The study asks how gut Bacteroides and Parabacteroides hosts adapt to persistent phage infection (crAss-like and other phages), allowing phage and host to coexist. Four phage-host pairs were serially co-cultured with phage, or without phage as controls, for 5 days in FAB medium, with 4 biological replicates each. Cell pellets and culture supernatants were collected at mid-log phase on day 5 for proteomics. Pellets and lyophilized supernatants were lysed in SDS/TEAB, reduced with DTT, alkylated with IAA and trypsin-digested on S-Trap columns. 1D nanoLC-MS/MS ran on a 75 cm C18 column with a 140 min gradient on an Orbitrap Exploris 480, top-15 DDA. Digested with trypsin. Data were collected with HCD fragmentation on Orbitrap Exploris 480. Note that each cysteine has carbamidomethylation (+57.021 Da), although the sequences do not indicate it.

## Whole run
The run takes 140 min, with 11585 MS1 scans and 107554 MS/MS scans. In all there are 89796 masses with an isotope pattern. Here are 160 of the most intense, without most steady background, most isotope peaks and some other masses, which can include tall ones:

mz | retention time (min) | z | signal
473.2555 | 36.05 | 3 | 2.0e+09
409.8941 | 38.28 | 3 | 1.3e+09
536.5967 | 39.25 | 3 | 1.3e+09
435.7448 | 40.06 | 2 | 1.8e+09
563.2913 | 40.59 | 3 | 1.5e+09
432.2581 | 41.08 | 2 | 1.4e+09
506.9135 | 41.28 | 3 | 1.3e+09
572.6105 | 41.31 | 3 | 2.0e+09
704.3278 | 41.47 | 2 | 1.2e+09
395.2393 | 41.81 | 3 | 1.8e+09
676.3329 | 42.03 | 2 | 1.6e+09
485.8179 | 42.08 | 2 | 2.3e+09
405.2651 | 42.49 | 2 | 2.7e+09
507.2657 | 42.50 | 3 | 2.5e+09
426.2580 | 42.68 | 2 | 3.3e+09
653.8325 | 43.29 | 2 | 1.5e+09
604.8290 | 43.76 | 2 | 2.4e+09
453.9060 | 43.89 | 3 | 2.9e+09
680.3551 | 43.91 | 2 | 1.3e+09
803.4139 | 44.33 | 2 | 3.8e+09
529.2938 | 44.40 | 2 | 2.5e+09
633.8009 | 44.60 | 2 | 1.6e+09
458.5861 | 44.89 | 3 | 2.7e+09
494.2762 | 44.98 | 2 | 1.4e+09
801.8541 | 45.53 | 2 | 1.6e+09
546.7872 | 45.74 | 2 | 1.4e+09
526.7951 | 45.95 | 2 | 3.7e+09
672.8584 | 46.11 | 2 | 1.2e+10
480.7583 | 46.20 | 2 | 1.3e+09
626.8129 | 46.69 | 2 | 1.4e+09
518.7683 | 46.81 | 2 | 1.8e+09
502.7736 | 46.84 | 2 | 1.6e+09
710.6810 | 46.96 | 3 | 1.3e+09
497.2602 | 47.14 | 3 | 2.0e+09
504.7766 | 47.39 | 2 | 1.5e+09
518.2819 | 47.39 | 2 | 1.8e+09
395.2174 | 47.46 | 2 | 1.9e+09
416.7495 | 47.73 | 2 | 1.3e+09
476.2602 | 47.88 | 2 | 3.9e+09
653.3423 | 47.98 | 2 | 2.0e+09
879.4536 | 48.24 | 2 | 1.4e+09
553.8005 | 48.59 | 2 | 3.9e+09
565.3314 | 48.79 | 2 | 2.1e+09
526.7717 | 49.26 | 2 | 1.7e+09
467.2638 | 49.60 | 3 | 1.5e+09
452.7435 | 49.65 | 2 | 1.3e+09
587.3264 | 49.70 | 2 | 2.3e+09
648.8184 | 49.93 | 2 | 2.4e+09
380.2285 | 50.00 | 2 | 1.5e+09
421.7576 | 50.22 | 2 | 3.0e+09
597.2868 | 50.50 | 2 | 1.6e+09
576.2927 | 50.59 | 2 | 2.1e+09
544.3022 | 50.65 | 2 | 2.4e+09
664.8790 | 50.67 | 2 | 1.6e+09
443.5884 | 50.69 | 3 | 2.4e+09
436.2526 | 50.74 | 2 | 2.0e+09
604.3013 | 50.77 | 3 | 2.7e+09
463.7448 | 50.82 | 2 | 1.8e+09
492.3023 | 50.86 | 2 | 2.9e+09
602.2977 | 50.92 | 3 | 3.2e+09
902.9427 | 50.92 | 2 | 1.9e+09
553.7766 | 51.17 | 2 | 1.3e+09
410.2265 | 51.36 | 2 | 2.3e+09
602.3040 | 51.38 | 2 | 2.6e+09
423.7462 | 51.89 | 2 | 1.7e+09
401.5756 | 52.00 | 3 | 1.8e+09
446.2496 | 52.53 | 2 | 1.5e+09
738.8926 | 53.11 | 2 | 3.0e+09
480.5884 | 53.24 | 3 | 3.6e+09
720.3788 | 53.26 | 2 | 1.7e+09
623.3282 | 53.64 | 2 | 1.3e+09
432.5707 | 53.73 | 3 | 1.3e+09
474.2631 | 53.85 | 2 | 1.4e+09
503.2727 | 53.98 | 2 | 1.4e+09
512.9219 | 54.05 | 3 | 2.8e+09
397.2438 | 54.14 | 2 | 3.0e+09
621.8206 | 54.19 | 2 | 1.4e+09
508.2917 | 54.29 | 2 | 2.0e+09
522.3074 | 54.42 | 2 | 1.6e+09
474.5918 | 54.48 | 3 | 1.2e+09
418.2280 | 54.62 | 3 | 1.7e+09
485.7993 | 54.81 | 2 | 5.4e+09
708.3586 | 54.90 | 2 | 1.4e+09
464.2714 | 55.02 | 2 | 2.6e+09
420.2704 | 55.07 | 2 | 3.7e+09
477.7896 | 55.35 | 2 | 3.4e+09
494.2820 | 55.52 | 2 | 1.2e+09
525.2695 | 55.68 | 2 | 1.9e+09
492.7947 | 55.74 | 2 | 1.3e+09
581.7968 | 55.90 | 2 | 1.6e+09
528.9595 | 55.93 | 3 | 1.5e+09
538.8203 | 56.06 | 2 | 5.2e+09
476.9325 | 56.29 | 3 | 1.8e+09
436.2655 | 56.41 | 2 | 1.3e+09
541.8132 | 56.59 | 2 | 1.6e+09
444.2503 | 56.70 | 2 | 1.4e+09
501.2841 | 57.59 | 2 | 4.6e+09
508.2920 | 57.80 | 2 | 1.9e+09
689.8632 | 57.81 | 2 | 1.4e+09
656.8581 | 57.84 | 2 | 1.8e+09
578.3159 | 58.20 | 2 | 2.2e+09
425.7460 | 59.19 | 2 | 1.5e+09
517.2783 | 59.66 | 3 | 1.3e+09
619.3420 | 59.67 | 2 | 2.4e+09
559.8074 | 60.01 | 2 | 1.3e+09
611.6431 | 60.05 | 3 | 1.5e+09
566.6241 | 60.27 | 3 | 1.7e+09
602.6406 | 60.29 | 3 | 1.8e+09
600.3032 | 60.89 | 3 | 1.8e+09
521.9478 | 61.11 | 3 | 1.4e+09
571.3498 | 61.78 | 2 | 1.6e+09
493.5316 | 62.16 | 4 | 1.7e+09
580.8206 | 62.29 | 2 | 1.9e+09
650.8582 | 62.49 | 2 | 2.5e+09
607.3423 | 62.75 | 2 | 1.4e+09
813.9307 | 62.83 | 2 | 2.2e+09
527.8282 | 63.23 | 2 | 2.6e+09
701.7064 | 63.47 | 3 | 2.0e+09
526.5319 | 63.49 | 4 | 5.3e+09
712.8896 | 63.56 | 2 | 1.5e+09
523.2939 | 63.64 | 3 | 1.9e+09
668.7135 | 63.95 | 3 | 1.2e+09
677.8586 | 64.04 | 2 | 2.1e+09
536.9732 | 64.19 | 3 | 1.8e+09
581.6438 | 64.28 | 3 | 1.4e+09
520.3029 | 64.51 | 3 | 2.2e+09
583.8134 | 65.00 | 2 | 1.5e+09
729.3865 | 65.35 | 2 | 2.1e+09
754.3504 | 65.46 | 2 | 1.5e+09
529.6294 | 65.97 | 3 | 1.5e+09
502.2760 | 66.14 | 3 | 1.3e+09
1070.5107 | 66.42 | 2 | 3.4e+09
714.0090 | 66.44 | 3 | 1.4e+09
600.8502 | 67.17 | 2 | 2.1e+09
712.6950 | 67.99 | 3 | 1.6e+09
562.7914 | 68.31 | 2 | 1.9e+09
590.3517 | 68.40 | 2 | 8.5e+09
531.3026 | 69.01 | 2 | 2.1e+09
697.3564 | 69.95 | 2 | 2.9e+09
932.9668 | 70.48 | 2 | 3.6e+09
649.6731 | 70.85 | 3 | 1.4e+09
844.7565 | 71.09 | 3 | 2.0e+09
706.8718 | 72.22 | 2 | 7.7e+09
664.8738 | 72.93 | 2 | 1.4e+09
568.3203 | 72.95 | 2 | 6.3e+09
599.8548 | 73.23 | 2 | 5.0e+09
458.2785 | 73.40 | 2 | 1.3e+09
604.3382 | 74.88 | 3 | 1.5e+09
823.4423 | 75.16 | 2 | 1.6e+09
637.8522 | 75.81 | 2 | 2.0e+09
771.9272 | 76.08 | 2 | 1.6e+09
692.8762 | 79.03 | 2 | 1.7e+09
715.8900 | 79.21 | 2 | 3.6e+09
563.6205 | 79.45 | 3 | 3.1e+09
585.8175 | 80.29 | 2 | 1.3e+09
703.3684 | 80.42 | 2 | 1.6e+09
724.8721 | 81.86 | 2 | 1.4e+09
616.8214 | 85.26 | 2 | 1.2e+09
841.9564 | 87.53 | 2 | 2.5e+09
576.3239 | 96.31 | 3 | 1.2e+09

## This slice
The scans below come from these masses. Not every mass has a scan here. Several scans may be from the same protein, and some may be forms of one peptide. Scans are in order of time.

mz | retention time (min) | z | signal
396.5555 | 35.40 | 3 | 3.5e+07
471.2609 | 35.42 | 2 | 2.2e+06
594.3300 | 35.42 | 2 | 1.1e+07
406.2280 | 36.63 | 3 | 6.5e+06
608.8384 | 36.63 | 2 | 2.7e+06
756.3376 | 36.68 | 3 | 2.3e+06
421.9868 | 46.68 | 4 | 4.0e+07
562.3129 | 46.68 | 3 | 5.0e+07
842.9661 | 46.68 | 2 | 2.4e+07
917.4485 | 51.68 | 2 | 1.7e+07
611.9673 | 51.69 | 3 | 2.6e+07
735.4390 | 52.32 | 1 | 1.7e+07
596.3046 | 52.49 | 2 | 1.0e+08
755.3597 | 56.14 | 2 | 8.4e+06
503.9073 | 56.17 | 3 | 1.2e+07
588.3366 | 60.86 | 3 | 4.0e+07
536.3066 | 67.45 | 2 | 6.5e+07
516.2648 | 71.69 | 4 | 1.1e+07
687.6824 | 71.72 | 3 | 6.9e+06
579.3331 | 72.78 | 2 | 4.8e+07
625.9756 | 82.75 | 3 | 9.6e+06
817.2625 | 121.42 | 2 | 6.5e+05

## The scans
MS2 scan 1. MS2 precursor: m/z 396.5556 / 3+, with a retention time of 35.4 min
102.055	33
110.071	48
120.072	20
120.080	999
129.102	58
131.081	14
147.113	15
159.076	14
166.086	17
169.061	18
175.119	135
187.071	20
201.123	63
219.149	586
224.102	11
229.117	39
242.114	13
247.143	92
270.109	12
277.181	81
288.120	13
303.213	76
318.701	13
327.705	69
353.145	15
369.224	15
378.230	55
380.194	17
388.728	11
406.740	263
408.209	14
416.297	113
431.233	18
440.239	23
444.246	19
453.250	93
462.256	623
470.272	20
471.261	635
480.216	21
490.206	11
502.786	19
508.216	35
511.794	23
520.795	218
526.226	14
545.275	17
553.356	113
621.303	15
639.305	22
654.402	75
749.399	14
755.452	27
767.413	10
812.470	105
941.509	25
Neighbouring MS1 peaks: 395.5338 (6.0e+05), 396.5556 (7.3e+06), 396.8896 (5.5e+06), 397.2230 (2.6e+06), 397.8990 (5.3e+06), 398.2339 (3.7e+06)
Peak assignments: 102.06 E immonium, 110.07 H immonium, 120.08 F immonium, 131.08 int(GT-CO), 159.08 int(GT), 169.06 int(EG-H2O), 175.12 y1, 187.07 int(EG), 201.12 int(VE-CO), 219.15 a2, 229.12 int(VE), 247.14 b2, 270.11 int(EGT-H2O), 277.18 y4(2+), 288.12 int(EGT), 303.21 y2, 318.70 y5-H2O(2+), 327.71 y5(2+), 369.22 y6-H2O(2+), 378.23 y6(2+), 406.74 y7(2+), 416.30 y3, 462.26 y8-H2O(2+), 471.26 y8(2+), 511.79 y9-H2O(2+), 520.80 y9(2+), 553.36 y4, 654.40 y5, 755.45 y6, 812.47 y7, 941.51 y8
ID: FVEGTTHLKR
Confidence in the match: high
Also possible: -
Source protein: Uncharacterized protein (DW712_20190, A0A414L2L4, Bacteroides intestinalis)

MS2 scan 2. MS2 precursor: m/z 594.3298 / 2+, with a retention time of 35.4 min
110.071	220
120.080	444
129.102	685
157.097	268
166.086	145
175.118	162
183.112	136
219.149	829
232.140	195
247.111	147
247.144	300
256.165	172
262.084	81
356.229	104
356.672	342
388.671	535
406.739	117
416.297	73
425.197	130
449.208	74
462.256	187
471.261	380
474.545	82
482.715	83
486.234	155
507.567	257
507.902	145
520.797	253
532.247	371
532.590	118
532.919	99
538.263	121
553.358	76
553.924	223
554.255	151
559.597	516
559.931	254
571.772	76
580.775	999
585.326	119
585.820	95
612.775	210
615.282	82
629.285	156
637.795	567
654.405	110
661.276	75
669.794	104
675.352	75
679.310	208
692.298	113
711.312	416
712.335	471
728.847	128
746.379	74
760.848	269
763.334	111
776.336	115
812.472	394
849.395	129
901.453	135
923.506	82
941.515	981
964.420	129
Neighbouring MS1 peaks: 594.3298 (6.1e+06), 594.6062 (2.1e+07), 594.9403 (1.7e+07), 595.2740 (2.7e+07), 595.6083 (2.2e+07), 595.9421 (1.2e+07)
The same neutral mass as scan 1, in a different charge state and at about the same time. Recurring here: scan 1's y3, y4, y5, y7, y7(2+), y8, y8(2+) and y9(2+).
Peak assignments: 110.07 H immonium, 120.08 F immonium, 175.12 y1, 219.15 a2, 247.14 b2, 406.74 y7(2+), 416.30 y3, 462.26 y8-H2O(2+), 471.26 y8(2+), 520.80 y9(2+), 553.36 y4, 585.33 precursor-H2O(2+), 585.82 precursor-NH3(2+), 654.41 y5, 812.47 y7, 923.51 y8-H2O, 941.52 y8
ID: FVEGTTHLKR
Confidence in the match: high
Also possible: -
Source protein: Uncharacterized protein (DW712_20190, A0A414L2L4, Bacteroides intestinalis)

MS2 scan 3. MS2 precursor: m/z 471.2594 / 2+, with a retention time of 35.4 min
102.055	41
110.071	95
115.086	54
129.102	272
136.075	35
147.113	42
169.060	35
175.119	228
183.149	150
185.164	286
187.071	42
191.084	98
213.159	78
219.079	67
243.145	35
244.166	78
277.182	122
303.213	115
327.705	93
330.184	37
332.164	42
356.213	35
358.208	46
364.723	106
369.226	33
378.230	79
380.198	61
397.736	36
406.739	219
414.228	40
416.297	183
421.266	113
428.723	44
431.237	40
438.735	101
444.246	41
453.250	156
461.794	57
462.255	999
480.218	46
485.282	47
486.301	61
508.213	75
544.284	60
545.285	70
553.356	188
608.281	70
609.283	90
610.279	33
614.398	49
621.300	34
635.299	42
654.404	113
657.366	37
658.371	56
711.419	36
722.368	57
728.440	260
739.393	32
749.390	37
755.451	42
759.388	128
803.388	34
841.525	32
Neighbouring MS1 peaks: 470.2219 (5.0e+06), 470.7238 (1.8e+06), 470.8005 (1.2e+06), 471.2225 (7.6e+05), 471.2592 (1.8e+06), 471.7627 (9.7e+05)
Against scan 1, this peptide measures about 246.14 Da lighter. The two peak together, so the shorter may have broken off the longer in the ion source. Shared peaks include scan 1's y3, y4, y4(2+), y5, y5(2+), y6, y6(2+) and y7(2+).
Peak assignments: 102.06 a1, 110.07 H immonium, 169.06 b2-H2O, 175.12 y1, 187.07 b2, 277.18 y4(2+), 303.21 y2, 327.71 y5(2+), 369.23 y6-H2O(2+), 378.23 y6(2+), 397.74 y7-H2O(2+), 406.74 y7(2+), 416.30 y3, 462.26 precursor-H2O(2+), 508.21 b5-H2O, 553.36 y4, 621.30 b6-H2O, 654.40 y5, 749.39 b7-H2O, 755.45 y6
ID: EGTTHLKR
Confidence in the match: high
Also possible: -
Source protein: Uncharacterized protein (DW712_20190, A0A414L2L4, Bacteroides intestinalis)

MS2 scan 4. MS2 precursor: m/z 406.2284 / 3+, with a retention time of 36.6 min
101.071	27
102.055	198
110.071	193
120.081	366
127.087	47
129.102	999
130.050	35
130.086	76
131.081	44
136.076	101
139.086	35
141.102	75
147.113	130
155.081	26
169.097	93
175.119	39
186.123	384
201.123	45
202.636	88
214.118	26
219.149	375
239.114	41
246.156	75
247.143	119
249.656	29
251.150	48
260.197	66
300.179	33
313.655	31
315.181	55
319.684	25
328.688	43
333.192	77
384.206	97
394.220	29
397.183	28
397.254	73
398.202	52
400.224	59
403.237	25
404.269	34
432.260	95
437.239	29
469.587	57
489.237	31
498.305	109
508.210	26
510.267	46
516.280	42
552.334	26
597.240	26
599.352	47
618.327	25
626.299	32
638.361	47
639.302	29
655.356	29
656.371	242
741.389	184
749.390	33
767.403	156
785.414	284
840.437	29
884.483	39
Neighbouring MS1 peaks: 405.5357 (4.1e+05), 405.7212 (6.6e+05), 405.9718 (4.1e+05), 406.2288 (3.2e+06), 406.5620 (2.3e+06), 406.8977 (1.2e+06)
Peak assignments: 102.06 E immonium, 110.07 H immonium, 120.08 F immonium, 129.10 y1-H2O, 130.09 y1-NH3, 147.11 y1, 169.10 b2-NH3, 186.12 b2, 219.15 int(FV-CO), 239.11 int(TH), 247.14 int(FV), 249.66 y4(2+), 251.15 int(HL), 260.20 y2, 300.18 y5(2+), 315.18 b3-H2O, 319.68 y6-H2O(2+), 328.69 y6(2+), 333.19 b3, 384.21 y7-H2O(2+), 397.18 int(GTTH), 397.25 y3, 400.22 precursor-H2O(3+), 432.26 b4, 498.31 y4, 516.28 y9(2+), 599.35 y5, 618.33 b6, 638.36 y6-H2O, 656.37 y6, 767.40 y7-H2O, 785.41 y7, 884.48 y8
ID: GKFVEGTTHLK
Confidence in the match: high
Also possible: -
Source protein: Uncharacterized protein (DW712_20190, A0A414L2L4, Bacteroides intestinalis)

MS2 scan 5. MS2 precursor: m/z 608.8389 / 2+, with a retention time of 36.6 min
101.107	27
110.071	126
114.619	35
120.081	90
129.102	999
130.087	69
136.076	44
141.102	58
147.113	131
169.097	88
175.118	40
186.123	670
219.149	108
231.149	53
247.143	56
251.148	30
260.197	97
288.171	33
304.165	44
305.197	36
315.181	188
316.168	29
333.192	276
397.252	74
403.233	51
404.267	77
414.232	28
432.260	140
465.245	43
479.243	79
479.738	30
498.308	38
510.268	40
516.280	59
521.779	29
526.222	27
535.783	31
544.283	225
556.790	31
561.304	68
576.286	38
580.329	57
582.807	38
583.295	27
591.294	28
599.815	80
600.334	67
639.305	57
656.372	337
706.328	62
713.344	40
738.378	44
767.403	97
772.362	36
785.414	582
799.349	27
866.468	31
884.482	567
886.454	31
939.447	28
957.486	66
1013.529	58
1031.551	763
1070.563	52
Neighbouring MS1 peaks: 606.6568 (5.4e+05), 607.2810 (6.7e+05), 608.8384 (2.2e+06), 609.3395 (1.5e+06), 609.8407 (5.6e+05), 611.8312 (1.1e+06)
Same neutral mass as scan 4, in a different charge state and at about the same time. Recurring here: scan 4's y1, y2, y3, y4, y6, y7, y8 and y9(2+).
Peak assignments: 101.11 K immonium, 110.07 H immonium, 120.08 F immonium, 129.10 y1-H2O, 130.09 y1-NH3, 147.11 y1, 169.10 b2-NH3, 186.12 b2, 219.15 int(FV-CO), 247.14 int(FV), 251.15 int(HL), 260.20 y2, 305.20 a3, 315.18 b3-H2O, 316.17 b3-NH3, 333.19 b3, 397.25 y3, 404.27 a4, 432.26 b4, 479.24 b9(2+), 498.31 y4, 516.28 y9(2+), 535.78 b10(2+), 561.30 b5, 580.33 y10(2+), 656.37 y6, 767.40 y7-H2O, 785.41 y7, 866.47 y8-H2O, 884.48 y8, 957.49 b9, 1031.55 y9, 1070.56 b10
ID: GKFVEGTTHLK
Confidence in the match: high
Also possible: -
Source protein: Uncharacterized protein (DW712_20190, A0A414L2L4, Bacteroides intestinalis)

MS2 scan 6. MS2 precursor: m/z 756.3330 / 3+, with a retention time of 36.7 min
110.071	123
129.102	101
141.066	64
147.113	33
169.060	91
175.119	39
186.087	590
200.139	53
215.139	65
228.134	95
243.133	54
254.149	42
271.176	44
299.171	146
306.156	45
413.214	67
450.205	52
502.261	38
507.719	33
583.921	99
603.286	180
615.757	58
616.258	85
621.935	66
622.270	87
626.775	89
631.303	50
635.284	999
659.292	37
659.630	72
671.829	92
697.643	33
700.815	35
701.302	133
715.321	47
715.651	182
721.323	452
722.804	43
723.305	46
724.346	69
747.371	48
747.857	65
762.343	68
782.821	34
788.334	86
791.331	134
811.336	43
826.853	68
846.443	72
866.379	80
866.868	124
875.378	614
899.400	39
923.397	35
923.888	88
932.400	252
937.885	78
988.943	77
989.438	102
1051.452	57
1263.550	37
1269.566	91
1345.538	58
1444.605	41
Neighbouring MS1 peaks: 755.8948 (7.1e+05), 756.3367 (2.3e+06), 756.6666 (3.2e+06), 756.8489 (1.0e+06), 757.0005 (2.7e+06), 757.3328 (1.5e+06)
Peak assignments: -
ID: no reliable match

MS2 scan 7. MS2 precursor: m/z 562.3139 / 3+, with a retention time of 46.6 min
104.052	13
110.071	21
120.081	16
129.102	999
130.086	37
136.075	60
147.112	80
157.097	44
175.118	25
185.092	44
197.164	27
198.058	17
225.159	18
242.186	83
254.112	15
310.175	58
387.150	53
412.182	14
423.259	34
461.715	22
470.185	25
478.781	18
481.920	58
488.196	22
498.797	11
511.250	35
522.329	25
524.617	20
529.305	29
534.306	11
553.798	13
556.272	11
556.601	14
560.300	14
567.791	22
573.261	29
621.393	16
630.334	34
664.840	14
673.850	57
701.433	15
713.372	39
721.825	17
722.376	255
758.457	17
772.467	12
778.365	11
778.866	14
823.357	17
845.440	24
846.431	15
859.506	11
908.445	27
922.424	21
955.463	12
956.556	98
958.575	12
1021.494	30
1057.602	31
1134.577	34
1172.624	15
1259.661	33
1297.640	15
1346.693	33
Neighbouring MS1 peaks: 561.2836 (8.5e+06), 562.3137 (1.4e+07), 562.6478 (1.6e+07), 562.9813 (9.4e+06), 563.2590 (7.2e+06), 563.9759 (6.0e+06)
Peak assignments: 110.07 H immonium, 129.10 y1-H2O, 130.09 y1-NH3, 136.08 Y immonium, 147.11 y1, 225.16 b2-NH3, 242.19 b2, 310.18 y2, 387.15 int(PSSD), 423.26 y3, 478.78 y8(2+), 481.92 y13(3+), 488.20 int(PSSDT), 522.33 y4, 524.62 y14(3+), 529.31 y9(2+), 534.31 int(PTHVV), 621.39 y5, 630.33 y11(2+), 664.84 y12-H2O(2+), 673.85 y12(2+), 713.37 y13-H2O(2+), 722.38 y13(2+), 758.46 y6, 859.51 y7, 956.56 y8, 1057.60 y9, 1172.62 y10, 1259.66 y11, 1346.69 y12
ID: LKPSSDTPTHVVLYK
Confidence in the match: high
Also possible: -
Source protein: L-ribulose-5-phosphate 4-epimerase (HMPREF2531_00783, A0A139LS54, Bacteroides intestinalis)

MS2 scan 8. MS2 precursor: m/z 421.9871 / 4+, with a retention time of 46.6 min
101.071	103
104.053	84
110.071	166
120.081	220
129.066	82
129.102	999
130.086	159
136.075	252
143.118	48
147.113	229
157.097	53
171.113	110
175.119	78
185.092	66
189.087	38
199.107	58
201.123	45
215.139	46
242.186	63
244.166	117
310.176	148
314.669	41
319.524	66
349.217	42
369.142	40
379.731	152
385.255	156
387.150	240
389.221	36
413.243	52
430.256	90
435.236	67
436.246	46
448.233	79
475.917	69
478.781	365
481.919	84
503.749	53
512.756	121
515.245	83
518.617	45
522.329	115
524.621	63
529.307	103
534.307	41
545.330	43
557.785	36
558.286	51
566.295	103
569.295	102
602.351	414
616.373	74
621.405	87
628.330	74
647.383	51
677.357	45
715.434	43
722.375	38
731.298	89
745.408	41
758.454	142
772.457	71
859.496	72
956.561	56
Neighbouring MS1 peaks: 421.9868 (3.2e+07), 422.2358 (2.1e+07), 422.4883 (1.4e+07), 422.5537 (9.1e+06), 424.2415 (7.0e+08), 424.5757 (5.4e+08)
Same neutral mass as scan 7, in a different charge state and at about the same time. The peaks in common include that scan's y6, y7, y8, y8(2+), y9(2+), y13(2+), y13(3+) and y14(3+).
Peak assignments: 110.07 H immonium, 129.10 y1-H2O, 130.09 y1-NH3, 136.08 Y immonium, 147.11 y1, 242.19 b2, 310.18 y2, 314.67 b6(2+), 319.52 y8(3+), 379.73 y6(2+), 387.15 int(PSSD), 430.26 y7(2+), 435.24 int(PTHV), 478.78 y8(2+), 481.92 y13(3+), 522.33 y4, 524.62 y14(3+), 529.31 y9(2+), 534.31 int(PTHVV), 628.33 b6, 647.38 int(PTHVVL), 722.38 y13(2+), 758.45 y6, 859.50 y7, 956.56 y8
ID: LKPSSDTPTHVVLYK
Confidence in the match: high
Also possible: -
Source protein: L-ribulose-5-phosphate 4-epimerase (HMPREF2531_00783, A0A139LS54, Bacteroides intestinalis)

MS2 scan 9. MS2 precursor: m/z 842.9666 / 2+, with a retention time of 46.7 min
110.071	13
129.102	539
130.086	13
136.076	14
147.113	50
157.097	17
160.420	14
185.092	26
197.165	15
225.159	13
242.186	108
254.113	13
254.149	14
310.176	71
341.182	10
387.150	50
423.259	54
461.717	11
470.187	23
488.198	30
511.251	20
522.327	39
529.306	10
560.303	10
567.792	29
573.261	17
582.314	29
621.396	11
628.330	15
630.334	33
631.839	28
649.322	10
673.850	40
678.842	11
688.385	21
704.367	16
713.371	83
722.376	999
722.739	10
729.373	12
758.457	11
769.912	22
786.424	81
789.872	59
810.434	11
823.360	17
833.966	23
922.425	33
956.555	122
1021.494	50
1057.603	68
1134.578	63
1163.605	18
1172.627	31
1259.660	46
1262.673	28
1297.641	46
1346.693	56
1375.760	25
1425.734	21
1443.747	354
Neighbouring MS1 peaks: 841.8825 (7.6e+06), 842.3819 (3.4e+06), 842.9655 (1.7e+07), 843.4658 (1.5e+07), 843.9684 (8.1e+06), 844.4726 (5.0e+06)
The same neutral mass as scan 8, at another charge and at about the same time. Shared peaks include scan 8's b6, y1, y2, y4, y6, y8, y9(2+) and y13(2+).
Peak assignments: 110.07 H immonium, 129.10 y1-H2O, 130.09 y1-NH3, 136.08 Y immonium, 147.11 y1, 157.10 int(PS-CO), 185.09 int(PS), 225.16 b2-NH3, 242.19 b2, 310.18 y2, 387.15 int(PSSD), 423.26 y3, 488.20 int(PSSDT), 522.33 y4, 529.31 y9(2+), 621.40 y5, 628.33 b6, 630.33 y11(2+), 631.84 b12(2+), 673.85 y12(2+), 688.39 b13(2+), 713.37 y13-H2O(2+), 722.38 y13(2+), 729.37 b7, 758.46 y6, 769.91 b14(2+), 786.42 y14(2+), 833.97 precursor-H2O(2+), 956.56 y8, 1057.60 y9, 1163.61 b11, 1172.63 y10, 1259.66 y11, 1262.67 b12, 1346.69 y12, 1375.76 b13, 1425.73 y13-H2O, 1443.75 y13
ID: LKPSSDTPTHVVLYK
Confidence in the match: high
Also possible: -
Source protein: L-ribulose-5-phosphate 4-epimerase (HMPREF2531_00783, A0A139LS54, Bacteroides intestinalis)

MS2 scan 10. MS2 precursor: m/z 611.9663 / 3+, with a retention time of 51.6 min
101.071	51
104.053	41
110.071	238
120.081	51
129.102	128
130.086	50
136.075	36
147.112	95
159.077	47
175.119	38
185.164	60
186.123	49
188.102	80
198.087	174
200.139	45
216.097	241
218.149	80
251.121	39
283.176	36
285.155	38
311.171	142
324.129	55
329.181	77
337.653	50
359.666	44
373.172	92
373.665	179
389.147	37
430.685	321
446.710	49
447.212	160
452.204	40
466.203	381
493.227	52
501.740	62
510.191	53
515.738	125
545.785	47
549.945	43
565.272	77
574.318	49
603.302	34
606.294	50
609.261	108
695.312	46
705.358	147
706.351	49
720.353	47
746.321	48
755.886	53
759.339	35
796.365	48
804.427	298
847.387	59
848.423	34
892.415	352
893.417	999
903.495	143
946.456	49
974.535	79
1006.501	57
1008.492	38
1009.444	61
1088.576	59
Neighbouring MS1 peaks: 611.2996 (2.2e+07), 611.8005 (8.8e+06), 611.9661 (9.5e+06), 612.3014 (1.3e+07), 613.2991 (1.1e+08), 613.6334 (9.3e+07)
Peak assignments: 101.07 Q immonium, 104.05 M immonium, 110.07 H immonium, 129.10 y1-H2O, 130.09 y1-NH3, 147.11 y1, 159.08 a2, 200.14 y2-H2O, 218.15 y2, 285.16 int(NAV), 324.13 b3, 373.67 b7(2+), 389.15 int(MEQ), 430.69 b8(2+), 466.20 b9(2+), 510.19 b5, 515.74 b10(2+), 549.95 y15(3+), 565.27 b11(2+), 574.32 y5, 606.29 precursor-NH3(3+), 609.26 b6, 695.31 b13(2+), 705.36 y6, 746.32 b7, 755.89 y14(2+), 759.34 b14(2+), 804.43 y7, 903.50 y8, 974.54 y9, 1088.58 y10
ID: DAHDAVHNAVVMEQVAK
Confidence in the match: high
Also possible: -
Source protein: L-ribulose-5-phosphate 4-epimerase (HMPREF2531_00783, A0A139LS54, Bacteroides intestinalis)

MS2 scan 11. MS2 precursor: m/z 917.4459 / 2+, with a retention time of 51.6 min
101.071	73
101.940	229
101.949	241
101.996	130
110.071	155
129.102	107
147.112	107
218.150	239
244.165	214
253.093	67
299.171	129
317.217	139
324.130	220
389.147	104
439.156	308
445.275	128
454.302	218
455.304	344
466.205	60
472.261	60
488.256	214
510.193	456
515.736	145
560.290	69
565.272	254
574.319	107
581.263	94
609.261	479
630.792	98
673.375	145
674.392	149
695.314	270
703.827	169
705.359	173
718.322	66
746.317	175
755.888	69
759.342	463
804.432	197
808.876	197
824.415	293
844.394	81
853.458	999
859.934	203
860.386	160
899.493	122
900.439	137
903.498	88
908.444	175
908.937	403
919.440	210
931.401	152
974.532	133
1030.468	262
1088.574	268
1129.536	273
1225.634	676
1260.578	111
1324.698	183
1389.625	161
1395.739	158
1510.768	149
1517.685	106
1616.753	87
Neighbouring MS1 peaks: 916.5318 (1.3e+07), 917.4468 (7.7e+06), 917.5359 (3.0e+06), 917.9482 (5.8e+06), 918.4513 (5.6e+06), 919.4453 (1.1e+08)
Same neutral mass as scan 10, in a different charge state and at about the same time. Shared peaks include that scan's y2, y5, y6, y7, y8, y9, y10 and y14(2+).
Peak assignments: 101.07 Q immonium, 110.07 H immonium, 129.10 y1-H2O, 147.11 y1, 218.15 y2, 253.09 int(HD), 299.17 int(QVA), 317.22 y3, 324.13 b3, 389.15 int(MEQ), 439.16 b4, 445.28 y4, 466.21 b9(2+), 510.19 b5, 515.74 b10(2+), 565.27 b11(2+), 574.32 y5, 581.26 a6, 609.26 b6, 630.79 b12(2+), 695.31 b13(2+), 705.36 y6, 718.32 a7, 746.32 b7, 755.89 y14(2+), 759.34 b14(2+), 804.43 y7, 808.88 b15(2+), 824.42 y15(2+), 844.39 b16(2+), 859.93 y16(2+), 903.50 y8, 908.44 precursor-H2O(2+), 908.94 precursor-NH3(2+), 931.40 b9, 974.53 y9, 1030.47 b10, 1088.57 y10, 1129.54 b11, 1225.63 y11, 1260.58 b12, 1324.70 y12, 1389.63 b13, 1395.74 y13, 1510.77 y14, 1517.69 b14, 1616.75 b15
ID: DAHDAVHNAVVMEQVAK
Confidence in the match: high
Also possible: -
Source protein: L-ribulose-5-phosphate 4-epimerase (HMPREF2531_00783, A0A139LS54, Bacteroides intestinalis)

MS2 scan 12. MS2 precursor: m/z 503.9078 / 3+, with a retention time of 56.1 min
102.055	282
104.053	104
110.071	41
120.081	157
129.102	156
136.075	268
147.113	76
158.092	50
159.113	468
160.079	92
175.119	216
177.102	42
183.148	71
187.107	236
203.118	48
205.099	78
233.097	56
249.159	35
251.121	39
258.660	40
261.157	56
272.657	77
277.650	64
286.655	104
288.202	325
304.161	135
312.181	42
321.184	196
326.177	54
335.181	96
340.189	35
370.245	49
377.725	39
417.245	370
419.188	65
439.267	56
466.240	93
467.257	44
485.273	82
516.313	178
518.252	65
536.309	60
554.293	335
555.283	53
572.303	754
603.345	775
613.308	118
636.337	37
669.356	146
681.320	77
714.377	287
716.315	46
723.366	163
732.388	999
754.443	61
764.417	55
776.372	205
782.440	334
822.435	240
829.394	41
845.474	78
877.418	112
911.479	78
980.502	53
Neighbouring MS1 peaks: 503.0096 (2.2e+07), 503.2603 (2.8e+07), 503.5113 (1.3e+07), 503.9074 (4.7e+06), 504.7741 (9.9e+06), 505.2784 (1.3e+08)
Peak assignments: 102.06 E immonium, 110.07 H immonium, 120.08 F immonium, 136.08 Y immonium, 158.09 y1-NH3, 175.12 y1, 177.10 a2, 205.10 b2, 251.12 y4-NH3(2+), 304.16 y2, 419.19 y3, 518.25 y4, 681.32 y5, 716.32 b6, 829.39 b7
ID: GFNHPYIYVDER
Confidence in the match: fairly high
Also possible: -
Source protein: Uncharacterized protein (DW712_20190, A0A414L2L4, Bacteroides intestinalis)

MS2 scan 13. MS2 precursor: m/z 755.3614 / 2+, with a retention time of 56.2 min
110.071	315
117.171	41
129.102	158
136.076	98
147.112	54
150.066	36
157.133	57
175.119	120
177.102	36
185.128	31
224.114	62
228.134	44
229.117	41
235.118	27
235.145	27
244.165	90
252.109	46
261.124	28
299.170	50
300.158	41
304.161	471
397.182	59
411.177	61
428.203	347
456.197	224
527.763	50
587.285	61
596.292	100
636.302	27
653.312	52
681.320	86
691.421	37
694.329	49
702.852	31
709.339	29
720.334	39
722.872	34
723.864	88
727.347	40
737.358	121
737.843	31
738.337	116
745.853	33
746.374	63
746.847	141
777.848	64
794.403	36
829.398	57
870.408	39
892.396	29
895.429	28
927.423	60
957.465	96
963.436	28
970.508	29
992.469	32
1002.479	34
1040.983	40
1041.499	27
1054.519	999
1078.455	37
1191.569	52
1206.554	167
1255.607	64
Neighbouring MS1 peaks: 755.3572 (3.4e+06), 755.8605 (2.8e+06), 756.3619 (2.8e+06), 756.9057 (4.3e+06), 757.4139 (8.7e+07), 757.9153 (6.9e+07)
Same neutral mass as scan 12, at another charge and at about the same time. Shared peaks include scan 12's b7, y1, y2 and y5.
Peak assignments: 110.07 H immonium, 136.08 Y immonium, 175.12 y1, 177.10 a2, 224.11 int(NH-CO), 235.12 int(HP), 252.11 int(NH), 261.12 int(PY), 304.16 y2, 428.20 a4, 456.20 b4, 527.76 y8(2+), 587.29 y9-H2O(2+), 596.29 y9(2+), 653.31 y10(2+), 681.32 y5, 746.85 precursor-NH3(2+), 794.40 y6, 829.40 b7, 957.47 y7, 992.47 b8, 1054.52 y8, 1191.57 y9, 1206.55 b10
ID: GFNHPYIYVDER
Confidence in the match: high
Also possible: -
Source protein: Uncharacterized protein (DW712_20190, A0A414L2L4, Bacteroides intestinalis)

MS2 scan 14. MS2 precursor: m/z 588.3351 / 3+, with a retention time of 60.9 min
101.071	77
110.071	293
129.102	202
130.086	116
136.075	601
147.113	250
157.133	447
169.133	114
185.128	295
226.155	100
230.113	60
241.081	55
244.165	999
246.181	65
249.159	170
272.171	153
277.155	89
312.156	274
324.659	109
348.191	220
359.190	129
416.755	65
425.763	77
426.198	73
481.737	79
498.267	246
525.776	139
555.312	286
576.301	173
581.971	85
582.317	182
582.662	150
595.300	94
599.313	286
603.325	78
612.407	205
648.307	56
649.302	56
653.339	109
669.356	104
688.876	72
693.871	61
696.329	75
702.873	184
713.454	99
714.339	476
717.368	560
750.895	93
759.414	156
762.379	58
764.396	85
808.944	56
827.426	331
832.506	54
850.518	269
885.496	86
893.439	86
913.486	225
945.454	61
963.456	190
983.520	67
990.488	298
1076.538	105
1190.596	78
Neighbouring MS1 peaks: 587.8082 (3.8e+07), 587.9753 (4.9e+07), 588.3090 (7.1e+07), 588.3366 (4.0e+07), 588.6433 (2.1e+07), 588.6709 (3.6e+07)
Peak assignments: 110.07 H immonium, 129.10 y1-H2O, 130.09 y1-NH3, 147.11 y1, 246.18 y2, 359.19 b6(2+), 416.76 y8-H2O(2+), 425.76 y8(2+), 525.78 b9(2+), 576.30 b10(2+), 582.66 precursor-NH3(3+), 603.33 b5, 612.41 y6, 653.34 b12(2+), 693.87 b13-H2O(2+), 702.87 b13(2+), 713.45 y7, 717.37 b6, 750.90 b14-NH3(2+), 759.41 b14(2+), 808.94 b15(2+), 832.51 y8-H2O, 850.52 y8, 885.50 a8, 913.49 b8
ID: RFEGLNPVHTPGVLVK
Confidence in the match: high
Also possible: -
Source protein: L-ribulose-5-phosphate 4-epimerase (HMPREF2531_00783, A0A139LS54, Bacteroides intestinalis)

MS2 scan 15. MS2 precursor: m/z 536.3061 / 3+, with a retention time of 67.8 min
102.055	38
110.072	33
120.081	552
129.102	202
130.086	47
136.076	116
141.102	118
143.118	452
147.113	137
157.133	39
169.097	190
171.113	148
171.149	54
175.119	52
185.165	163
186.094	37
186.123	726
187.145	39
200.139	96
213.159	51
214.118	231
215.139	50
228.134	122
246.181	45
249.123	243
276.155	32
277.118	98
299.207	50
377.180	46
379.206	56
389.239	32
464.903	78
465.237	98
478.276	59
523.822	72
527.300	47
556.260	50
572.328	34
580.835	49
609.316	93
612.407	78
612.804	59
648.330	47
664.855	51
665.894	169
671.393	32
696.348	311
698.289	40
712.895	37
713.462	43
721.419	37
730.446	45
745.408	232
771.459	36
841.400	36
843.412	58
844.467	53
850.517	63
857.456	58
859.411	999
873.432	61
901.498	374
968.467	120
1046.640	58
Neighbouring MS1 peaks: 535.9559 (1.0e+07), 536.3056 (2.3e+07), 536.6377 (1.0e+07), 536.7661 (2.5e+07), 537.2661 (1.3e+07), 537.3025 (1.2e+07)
Compared with scan 14, this peptide measures about 156.09 Da lighter. Shared peaks include scan 14's y1, y2, y6, y7 and y8.
Peak assignments: 102.06 E immonium, 110.07 H immonium, 120.08 F immonium, 129.10 y1-H2O, 130.09 y1-NH3, 147.11 y1, 246.18 y2, 249.12 a2, 277.12 b2, 523.82 y10(2+), 572.33 y11-NH3(2+), 580.84 y11(2+), 612.41 y6, 665.89 y13(2+), 713.46 y7, 721.42 y14-H2O(2+), 850.52 y8, 1046.64 y10
ID: FEGLNPVHTPGVLVK
Confidence in the match: fairly high
Also possible: -
Source protein: L-ribulose-5-phosphate 4-epimerase (HMPREF2531_00783, A0A139LS54, Bacteroides intestinalis)
Probably co-isolated: NVYSMVGFR (2+, m/z 536.76): 175.12 y1, 214.12 b2, 377.18 b3, 379.21 y3, 478.28 y4, 609.32 y5, 696.35 y6, 859.41 y7

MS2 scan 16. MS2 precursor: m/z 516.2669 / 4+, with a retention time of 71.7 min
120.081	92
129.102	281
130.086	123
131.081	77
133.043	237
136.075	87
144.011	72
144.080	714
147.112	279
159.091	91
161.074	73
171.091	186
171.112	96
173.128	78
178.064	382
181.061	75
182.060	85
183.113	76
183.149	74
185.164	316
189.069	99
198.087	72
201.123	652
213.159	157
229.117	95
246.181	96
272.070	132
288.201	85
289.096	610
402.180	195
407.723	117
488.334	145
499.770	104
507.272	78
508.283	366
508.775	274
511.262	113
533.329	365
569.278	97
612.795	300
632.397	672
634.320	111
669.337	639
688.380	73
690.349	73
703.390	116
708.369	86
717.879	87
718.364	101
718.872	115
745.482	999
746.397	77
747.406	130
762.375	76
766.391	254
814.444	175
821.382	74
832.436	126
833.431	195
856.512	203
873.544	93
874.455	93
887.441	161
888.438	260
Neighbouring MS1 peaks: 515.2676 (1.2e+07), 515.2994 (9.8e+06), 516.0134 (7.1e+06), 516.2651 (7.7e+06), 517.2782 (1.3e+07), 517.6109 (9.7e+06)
Peak assignments: 120.08 F immonium, 129.10 y1-H2O, 130.09 y1-NH3, 147.11 y1, 201.12 a2, 229.12 b2, 407.72 y7(2+), 511.26 y13(3+), 766.39 y13(2+), 814.44 y7, 888.44 y15(2+)
ID: DLGMLPEKEFSPEDIRGK at M+1
Confidence in the match: low
Also possible: -
Source protein: Uncharacterized protein (DW712_20190, A0A414L2L4, Bacteroides intestinalis), if the peptide is right

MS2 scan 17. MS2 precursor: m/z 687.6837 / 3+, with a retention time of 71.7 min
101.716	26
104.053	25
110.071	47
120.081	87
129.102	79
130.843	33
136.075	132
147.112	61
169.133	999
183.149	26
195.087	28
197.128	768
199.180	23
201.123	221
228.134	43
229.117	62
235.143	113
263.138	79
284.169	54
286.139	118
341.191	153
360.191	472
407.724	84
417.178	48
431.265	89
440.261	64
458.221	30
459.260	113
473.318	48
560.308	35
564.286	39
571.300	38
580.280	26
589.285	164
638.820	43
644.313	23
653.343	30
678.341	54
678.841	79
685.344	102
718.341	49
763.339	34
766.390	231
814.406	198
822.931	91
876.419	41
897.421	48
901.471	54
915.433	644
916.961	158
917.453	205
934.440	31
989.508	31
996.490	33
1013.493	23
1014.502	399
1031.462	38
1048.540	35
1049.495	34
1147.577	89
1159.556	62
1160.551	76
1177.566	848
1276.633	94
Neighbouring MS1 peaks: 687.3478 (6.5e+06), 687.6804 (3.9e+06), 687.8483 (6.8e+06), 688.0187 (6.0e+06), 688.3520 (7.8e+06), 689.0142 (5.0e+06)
Peak assignments: 104.05 M immonium, 120.08 F immonium, 129.10 y1-H2O, 147.11 y1, 201.12 a2, 229.12 b2, 286.14 b3, 407.72 y7(2+), 417.18 b4, 473.32 y4, 653.34 y11(2+), 718.34 int(PEKEFS), 766.39 y13(2+), 822.93 y14(2+), 901.47 y8, 916.96 y16(2+), 1013.49 b9, 1048.54 y9, 1160.55 b10
ID: DLGMLPEKEFSPEDIRGK
Confidence in the match: high
Also possible: -
Source protein: Uncharacterized protein (DW712_20190, A0A414L2L4, Bacteroides intestinalis)

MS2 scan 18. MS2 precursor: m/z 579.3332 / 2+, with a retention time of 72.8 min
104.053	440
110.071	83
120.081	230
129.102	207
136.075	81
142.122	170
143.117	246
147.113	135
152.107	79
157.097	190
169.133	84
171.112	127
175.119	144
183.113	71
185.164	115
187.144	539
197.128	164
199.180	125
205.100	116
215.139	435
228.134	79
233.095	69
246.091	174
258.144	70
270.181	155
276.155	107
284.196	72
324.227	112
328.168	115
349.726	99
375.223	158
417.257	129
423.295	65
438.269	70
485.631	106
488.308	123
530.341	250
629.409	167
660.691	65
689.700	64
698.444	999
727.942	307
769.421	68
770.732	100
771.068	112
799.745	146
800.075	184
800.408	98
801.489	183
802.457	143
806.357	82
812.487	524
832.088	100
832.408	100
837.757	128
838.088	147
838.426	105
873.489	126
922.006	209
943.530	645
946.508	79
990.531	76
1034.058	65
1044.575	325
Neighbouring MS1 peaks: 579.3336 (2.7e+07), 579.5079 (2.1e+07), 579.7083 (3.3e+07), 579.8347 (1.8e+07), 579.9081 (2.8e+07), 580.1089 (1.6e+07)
Peak assignments: 104.05 M immonium, 129.10 y1-H2O, 147.11 y1, 187.14 a2, 197.13 b2-H2O, 205.10 int(TM-CO), 215.14 b2, 233.10 int(TM), 246.09 int(MN), 258.14 y2-H2O, 276.16 y2, 324.23 int(PLL), 328.17 b3-H2O, 349.73 y6(2+), 375.22 y3, 423.30 int(PLLV), 438.27 int(NPLL), 488.31 y4, 698.44 y6, 812.49 y7, 943.53 y8, 1044.58 y9
ID: LTMNPLLVEK
Confidence in the match: high
Also possible: -
Source protein: L-ribulose-5-phosphate 4-epimerase (HMPREF2531_00783, A0A139LS54, Bacteroides intestinalis)
Probably co-isolated: VGLINSGGESHGESDLRDAVVTAVINKR (5+, m/z 579.51): 157.10 b2, 175.12 y1, 270.18 b3, 417.26 y3, 530.34 y4, 629.41 y5, 801.49 y7

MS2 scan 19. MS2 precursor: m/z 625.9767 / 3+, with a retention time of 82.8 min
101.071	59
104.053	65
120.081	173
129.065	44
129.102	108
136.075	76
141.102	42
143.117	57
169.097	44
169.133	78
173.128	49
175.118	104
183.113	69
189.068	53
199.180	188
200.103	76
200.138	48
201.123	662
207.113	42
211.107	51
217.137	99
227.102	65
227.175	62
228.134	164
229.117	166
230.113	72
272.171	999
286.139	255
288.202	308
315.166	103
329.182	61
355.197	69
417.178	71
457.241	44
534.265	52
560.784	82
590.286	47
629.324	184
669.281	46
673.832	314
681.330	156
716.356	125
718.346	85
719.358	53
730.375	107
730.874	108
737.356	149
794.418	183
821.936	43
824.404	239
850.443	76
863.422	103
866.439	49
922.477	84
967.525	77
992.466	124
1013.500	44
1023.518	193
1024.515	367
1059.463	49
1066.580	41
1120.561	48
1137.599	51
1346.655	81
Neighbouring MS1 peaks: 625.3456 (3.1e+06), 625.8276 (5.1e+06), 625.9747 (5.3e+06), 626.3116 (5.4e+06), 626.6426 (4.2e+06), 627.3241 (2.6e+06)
Relative to scan 17, the neutral mass is about 185.12 Da lighter. Recurring here: that scan's b2, b3, b4 and b9. Shifted by that mass, divided by the ion's charge: scan 17's y4 to 288.20 (y2 here), y7(2+) to 315.17 (y5(2+) here), y8 to 716.36 (y6 here), y9 to 863.42 (y7 here), y11(2+) to 560.78 (y9(2+) here).
Peak assignments: 104.05 M immonium, 120.08 F immonium, 175.12 y1, 189.07 int(GM), 201.12 a2, 211.11 b2-H2O, 227.10 int(PE), 229.12 b2, 286.14 b3, 288.20 y2, 315.17 y5(2+), 355.20 int(PEK), 417.18 b4, 560.78 y9(2+), 629.32 y5, 673.83 y11(2+), 716.36 y6, 730.38 y12(2+), 730.87 y12(2+) iso1, 824.40 y14(2+), 863.42 y7, 866.44 b8-H2O, 992.47 y8, 1013.50 b9, 1120.56 y9, 1346.66 y11
ID: DLGMLPEKEFSPEDIR
Confidence in the match: high
Also possible: -
Source protein: Uncharacterized protein (DW712_20190, A0A414L2L4, Bacteroides intestinalis)
Probably co-isolated: LNTQLFFDPR (2+, m/z 625.83): 228.13 b2, 272.17 y2, 329.18 b3, 457.24 b4, 534.27 y4, 681.33 y5, 794.42 y6, 922.48 y7, 1023.52 y8

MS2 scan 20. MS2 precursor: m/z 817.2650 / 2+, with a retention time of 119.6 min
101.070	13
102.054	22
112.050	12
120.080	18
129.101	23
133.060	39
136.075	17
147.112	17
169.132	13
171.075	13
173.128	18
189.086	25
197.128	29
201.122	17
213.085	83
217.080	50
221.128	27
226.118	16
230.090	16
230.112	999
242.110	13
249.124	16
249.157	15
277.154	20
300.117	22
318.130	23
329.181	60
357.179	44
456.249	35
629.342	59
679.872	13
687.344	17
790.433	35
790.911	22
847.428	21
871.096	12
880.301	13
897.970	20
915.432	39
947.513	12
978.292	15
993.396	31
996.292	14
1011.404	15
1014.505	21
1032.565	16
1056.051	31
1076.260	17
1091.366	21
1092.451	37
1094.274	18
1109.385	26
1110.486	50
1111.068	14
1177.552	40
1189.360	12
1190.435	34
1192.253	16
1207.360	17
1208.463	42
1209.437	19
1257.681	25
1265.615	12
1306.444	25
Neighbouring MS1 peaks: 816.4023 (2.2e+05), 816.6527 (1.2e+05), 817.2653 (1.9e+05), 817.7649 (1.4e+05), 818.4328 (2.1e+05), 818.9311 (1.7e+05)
Peak assignments: -
ID: no confident match

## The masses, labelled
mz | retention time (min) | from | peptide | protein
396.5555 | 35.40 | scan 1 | FVEGTTHLKR | Uncharacterized protein (A0A414L2L4)
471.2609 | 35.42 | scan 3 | EGTTHLKR | Uncharacterized protein (A0A414L2L4)
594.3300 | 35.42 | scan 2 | FVEGTTHLKR | Uncharacterized protein (A0A414L2L4)
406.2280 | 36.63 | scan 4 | GKFVEGTTHLK | Uncharacterized protein (A0A414L2L4)
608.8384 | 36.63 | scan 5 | GKFVEGTTHLK | Uncharacterized protein (A0A414L2L4)
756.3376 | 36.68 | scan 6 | unknown | -
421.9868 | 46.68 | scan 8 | LKPSSDTPTHVVLYK | L-ribulose-5-phosphate 4-epimerase (A0A139LS54)
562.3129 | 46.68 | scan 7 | LKPSSDTPTHVVLYK | L-ribulose-5-phosphate 4-epimerase (A0A139LS54)
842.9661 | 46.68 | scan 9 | LKPSSDTPTHVVLYK | L-ribulose-5-phosphate 4-epimerase (A0A139LS54)
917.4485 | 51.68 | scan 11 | DAHDAVHNAVVMEQVAK | L-ribulose-5-phosphate 4-epimerase (A0A139LS54)
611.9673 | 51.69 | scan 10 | DAHDAVHNAVVMEQVAK | L-ribulose-5-phosphate 4-epimerase (A0A139LS54)
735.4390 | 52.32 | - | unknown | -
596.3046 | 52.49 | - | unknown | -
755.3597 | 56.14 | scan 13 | GFNHPYIYVDER | Uncharacterized protein (A0A414L2L4)
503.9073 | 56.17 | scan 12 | GFNHPYIYVDER | Uncharacterized protein (A0A414L2L4)
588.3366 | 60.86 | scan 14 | RFEGLNPVHTPGVLVK | L-ribulose-5-phosphate 4-epimerase (A0A139LS54)
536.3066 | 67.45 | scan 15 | FEGLNPVHTPGVLVK | L-ribulose-5-phosphate 4-epimerase (A0A139LS54)
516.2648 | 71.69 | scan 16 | DLGMLPEKEFSPEDIRGK at M+1 (uncertain) | Uncharacterized protein (A0A414L2L4), if the peptide is right
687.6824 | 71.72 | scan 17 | DLGMLPEKEFSPEDIRGK | Uncharacterized protein (A0A414L2L4)
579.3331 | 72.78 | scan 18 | LTMNPLLVEK | L-ribulose-5-phosphate 4-epimerase (A0A139LS54)
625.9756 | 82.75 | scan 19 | DLGMLPEKEFSPEDIR | Uncharacterized protein (A0A414L2L4)
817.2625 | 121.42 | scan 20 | unknown | -

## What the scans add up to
- Scans 1, 2, 3, 4, 5, 12, 13, 17 and 19: 6 peptides of Uncharacterized protein (DW712_20190, A0A414L2L4, Bacteroides intestinalis). These scans cover residues 11-22 and 36-63 of its 96 residues. Scan 16 may belong here too.
- Scans 7, 8, 9, 10, 11, 14, 15 and 18: 5 peptides of L-ribulose-5-phosphate 4-epimerase (HMPREF2531_00783, A0A139LS54, Bacteroides intestinalis). These scans cover residues 70-84, 151-166, 176-192 and 204-213 of its 227 residues.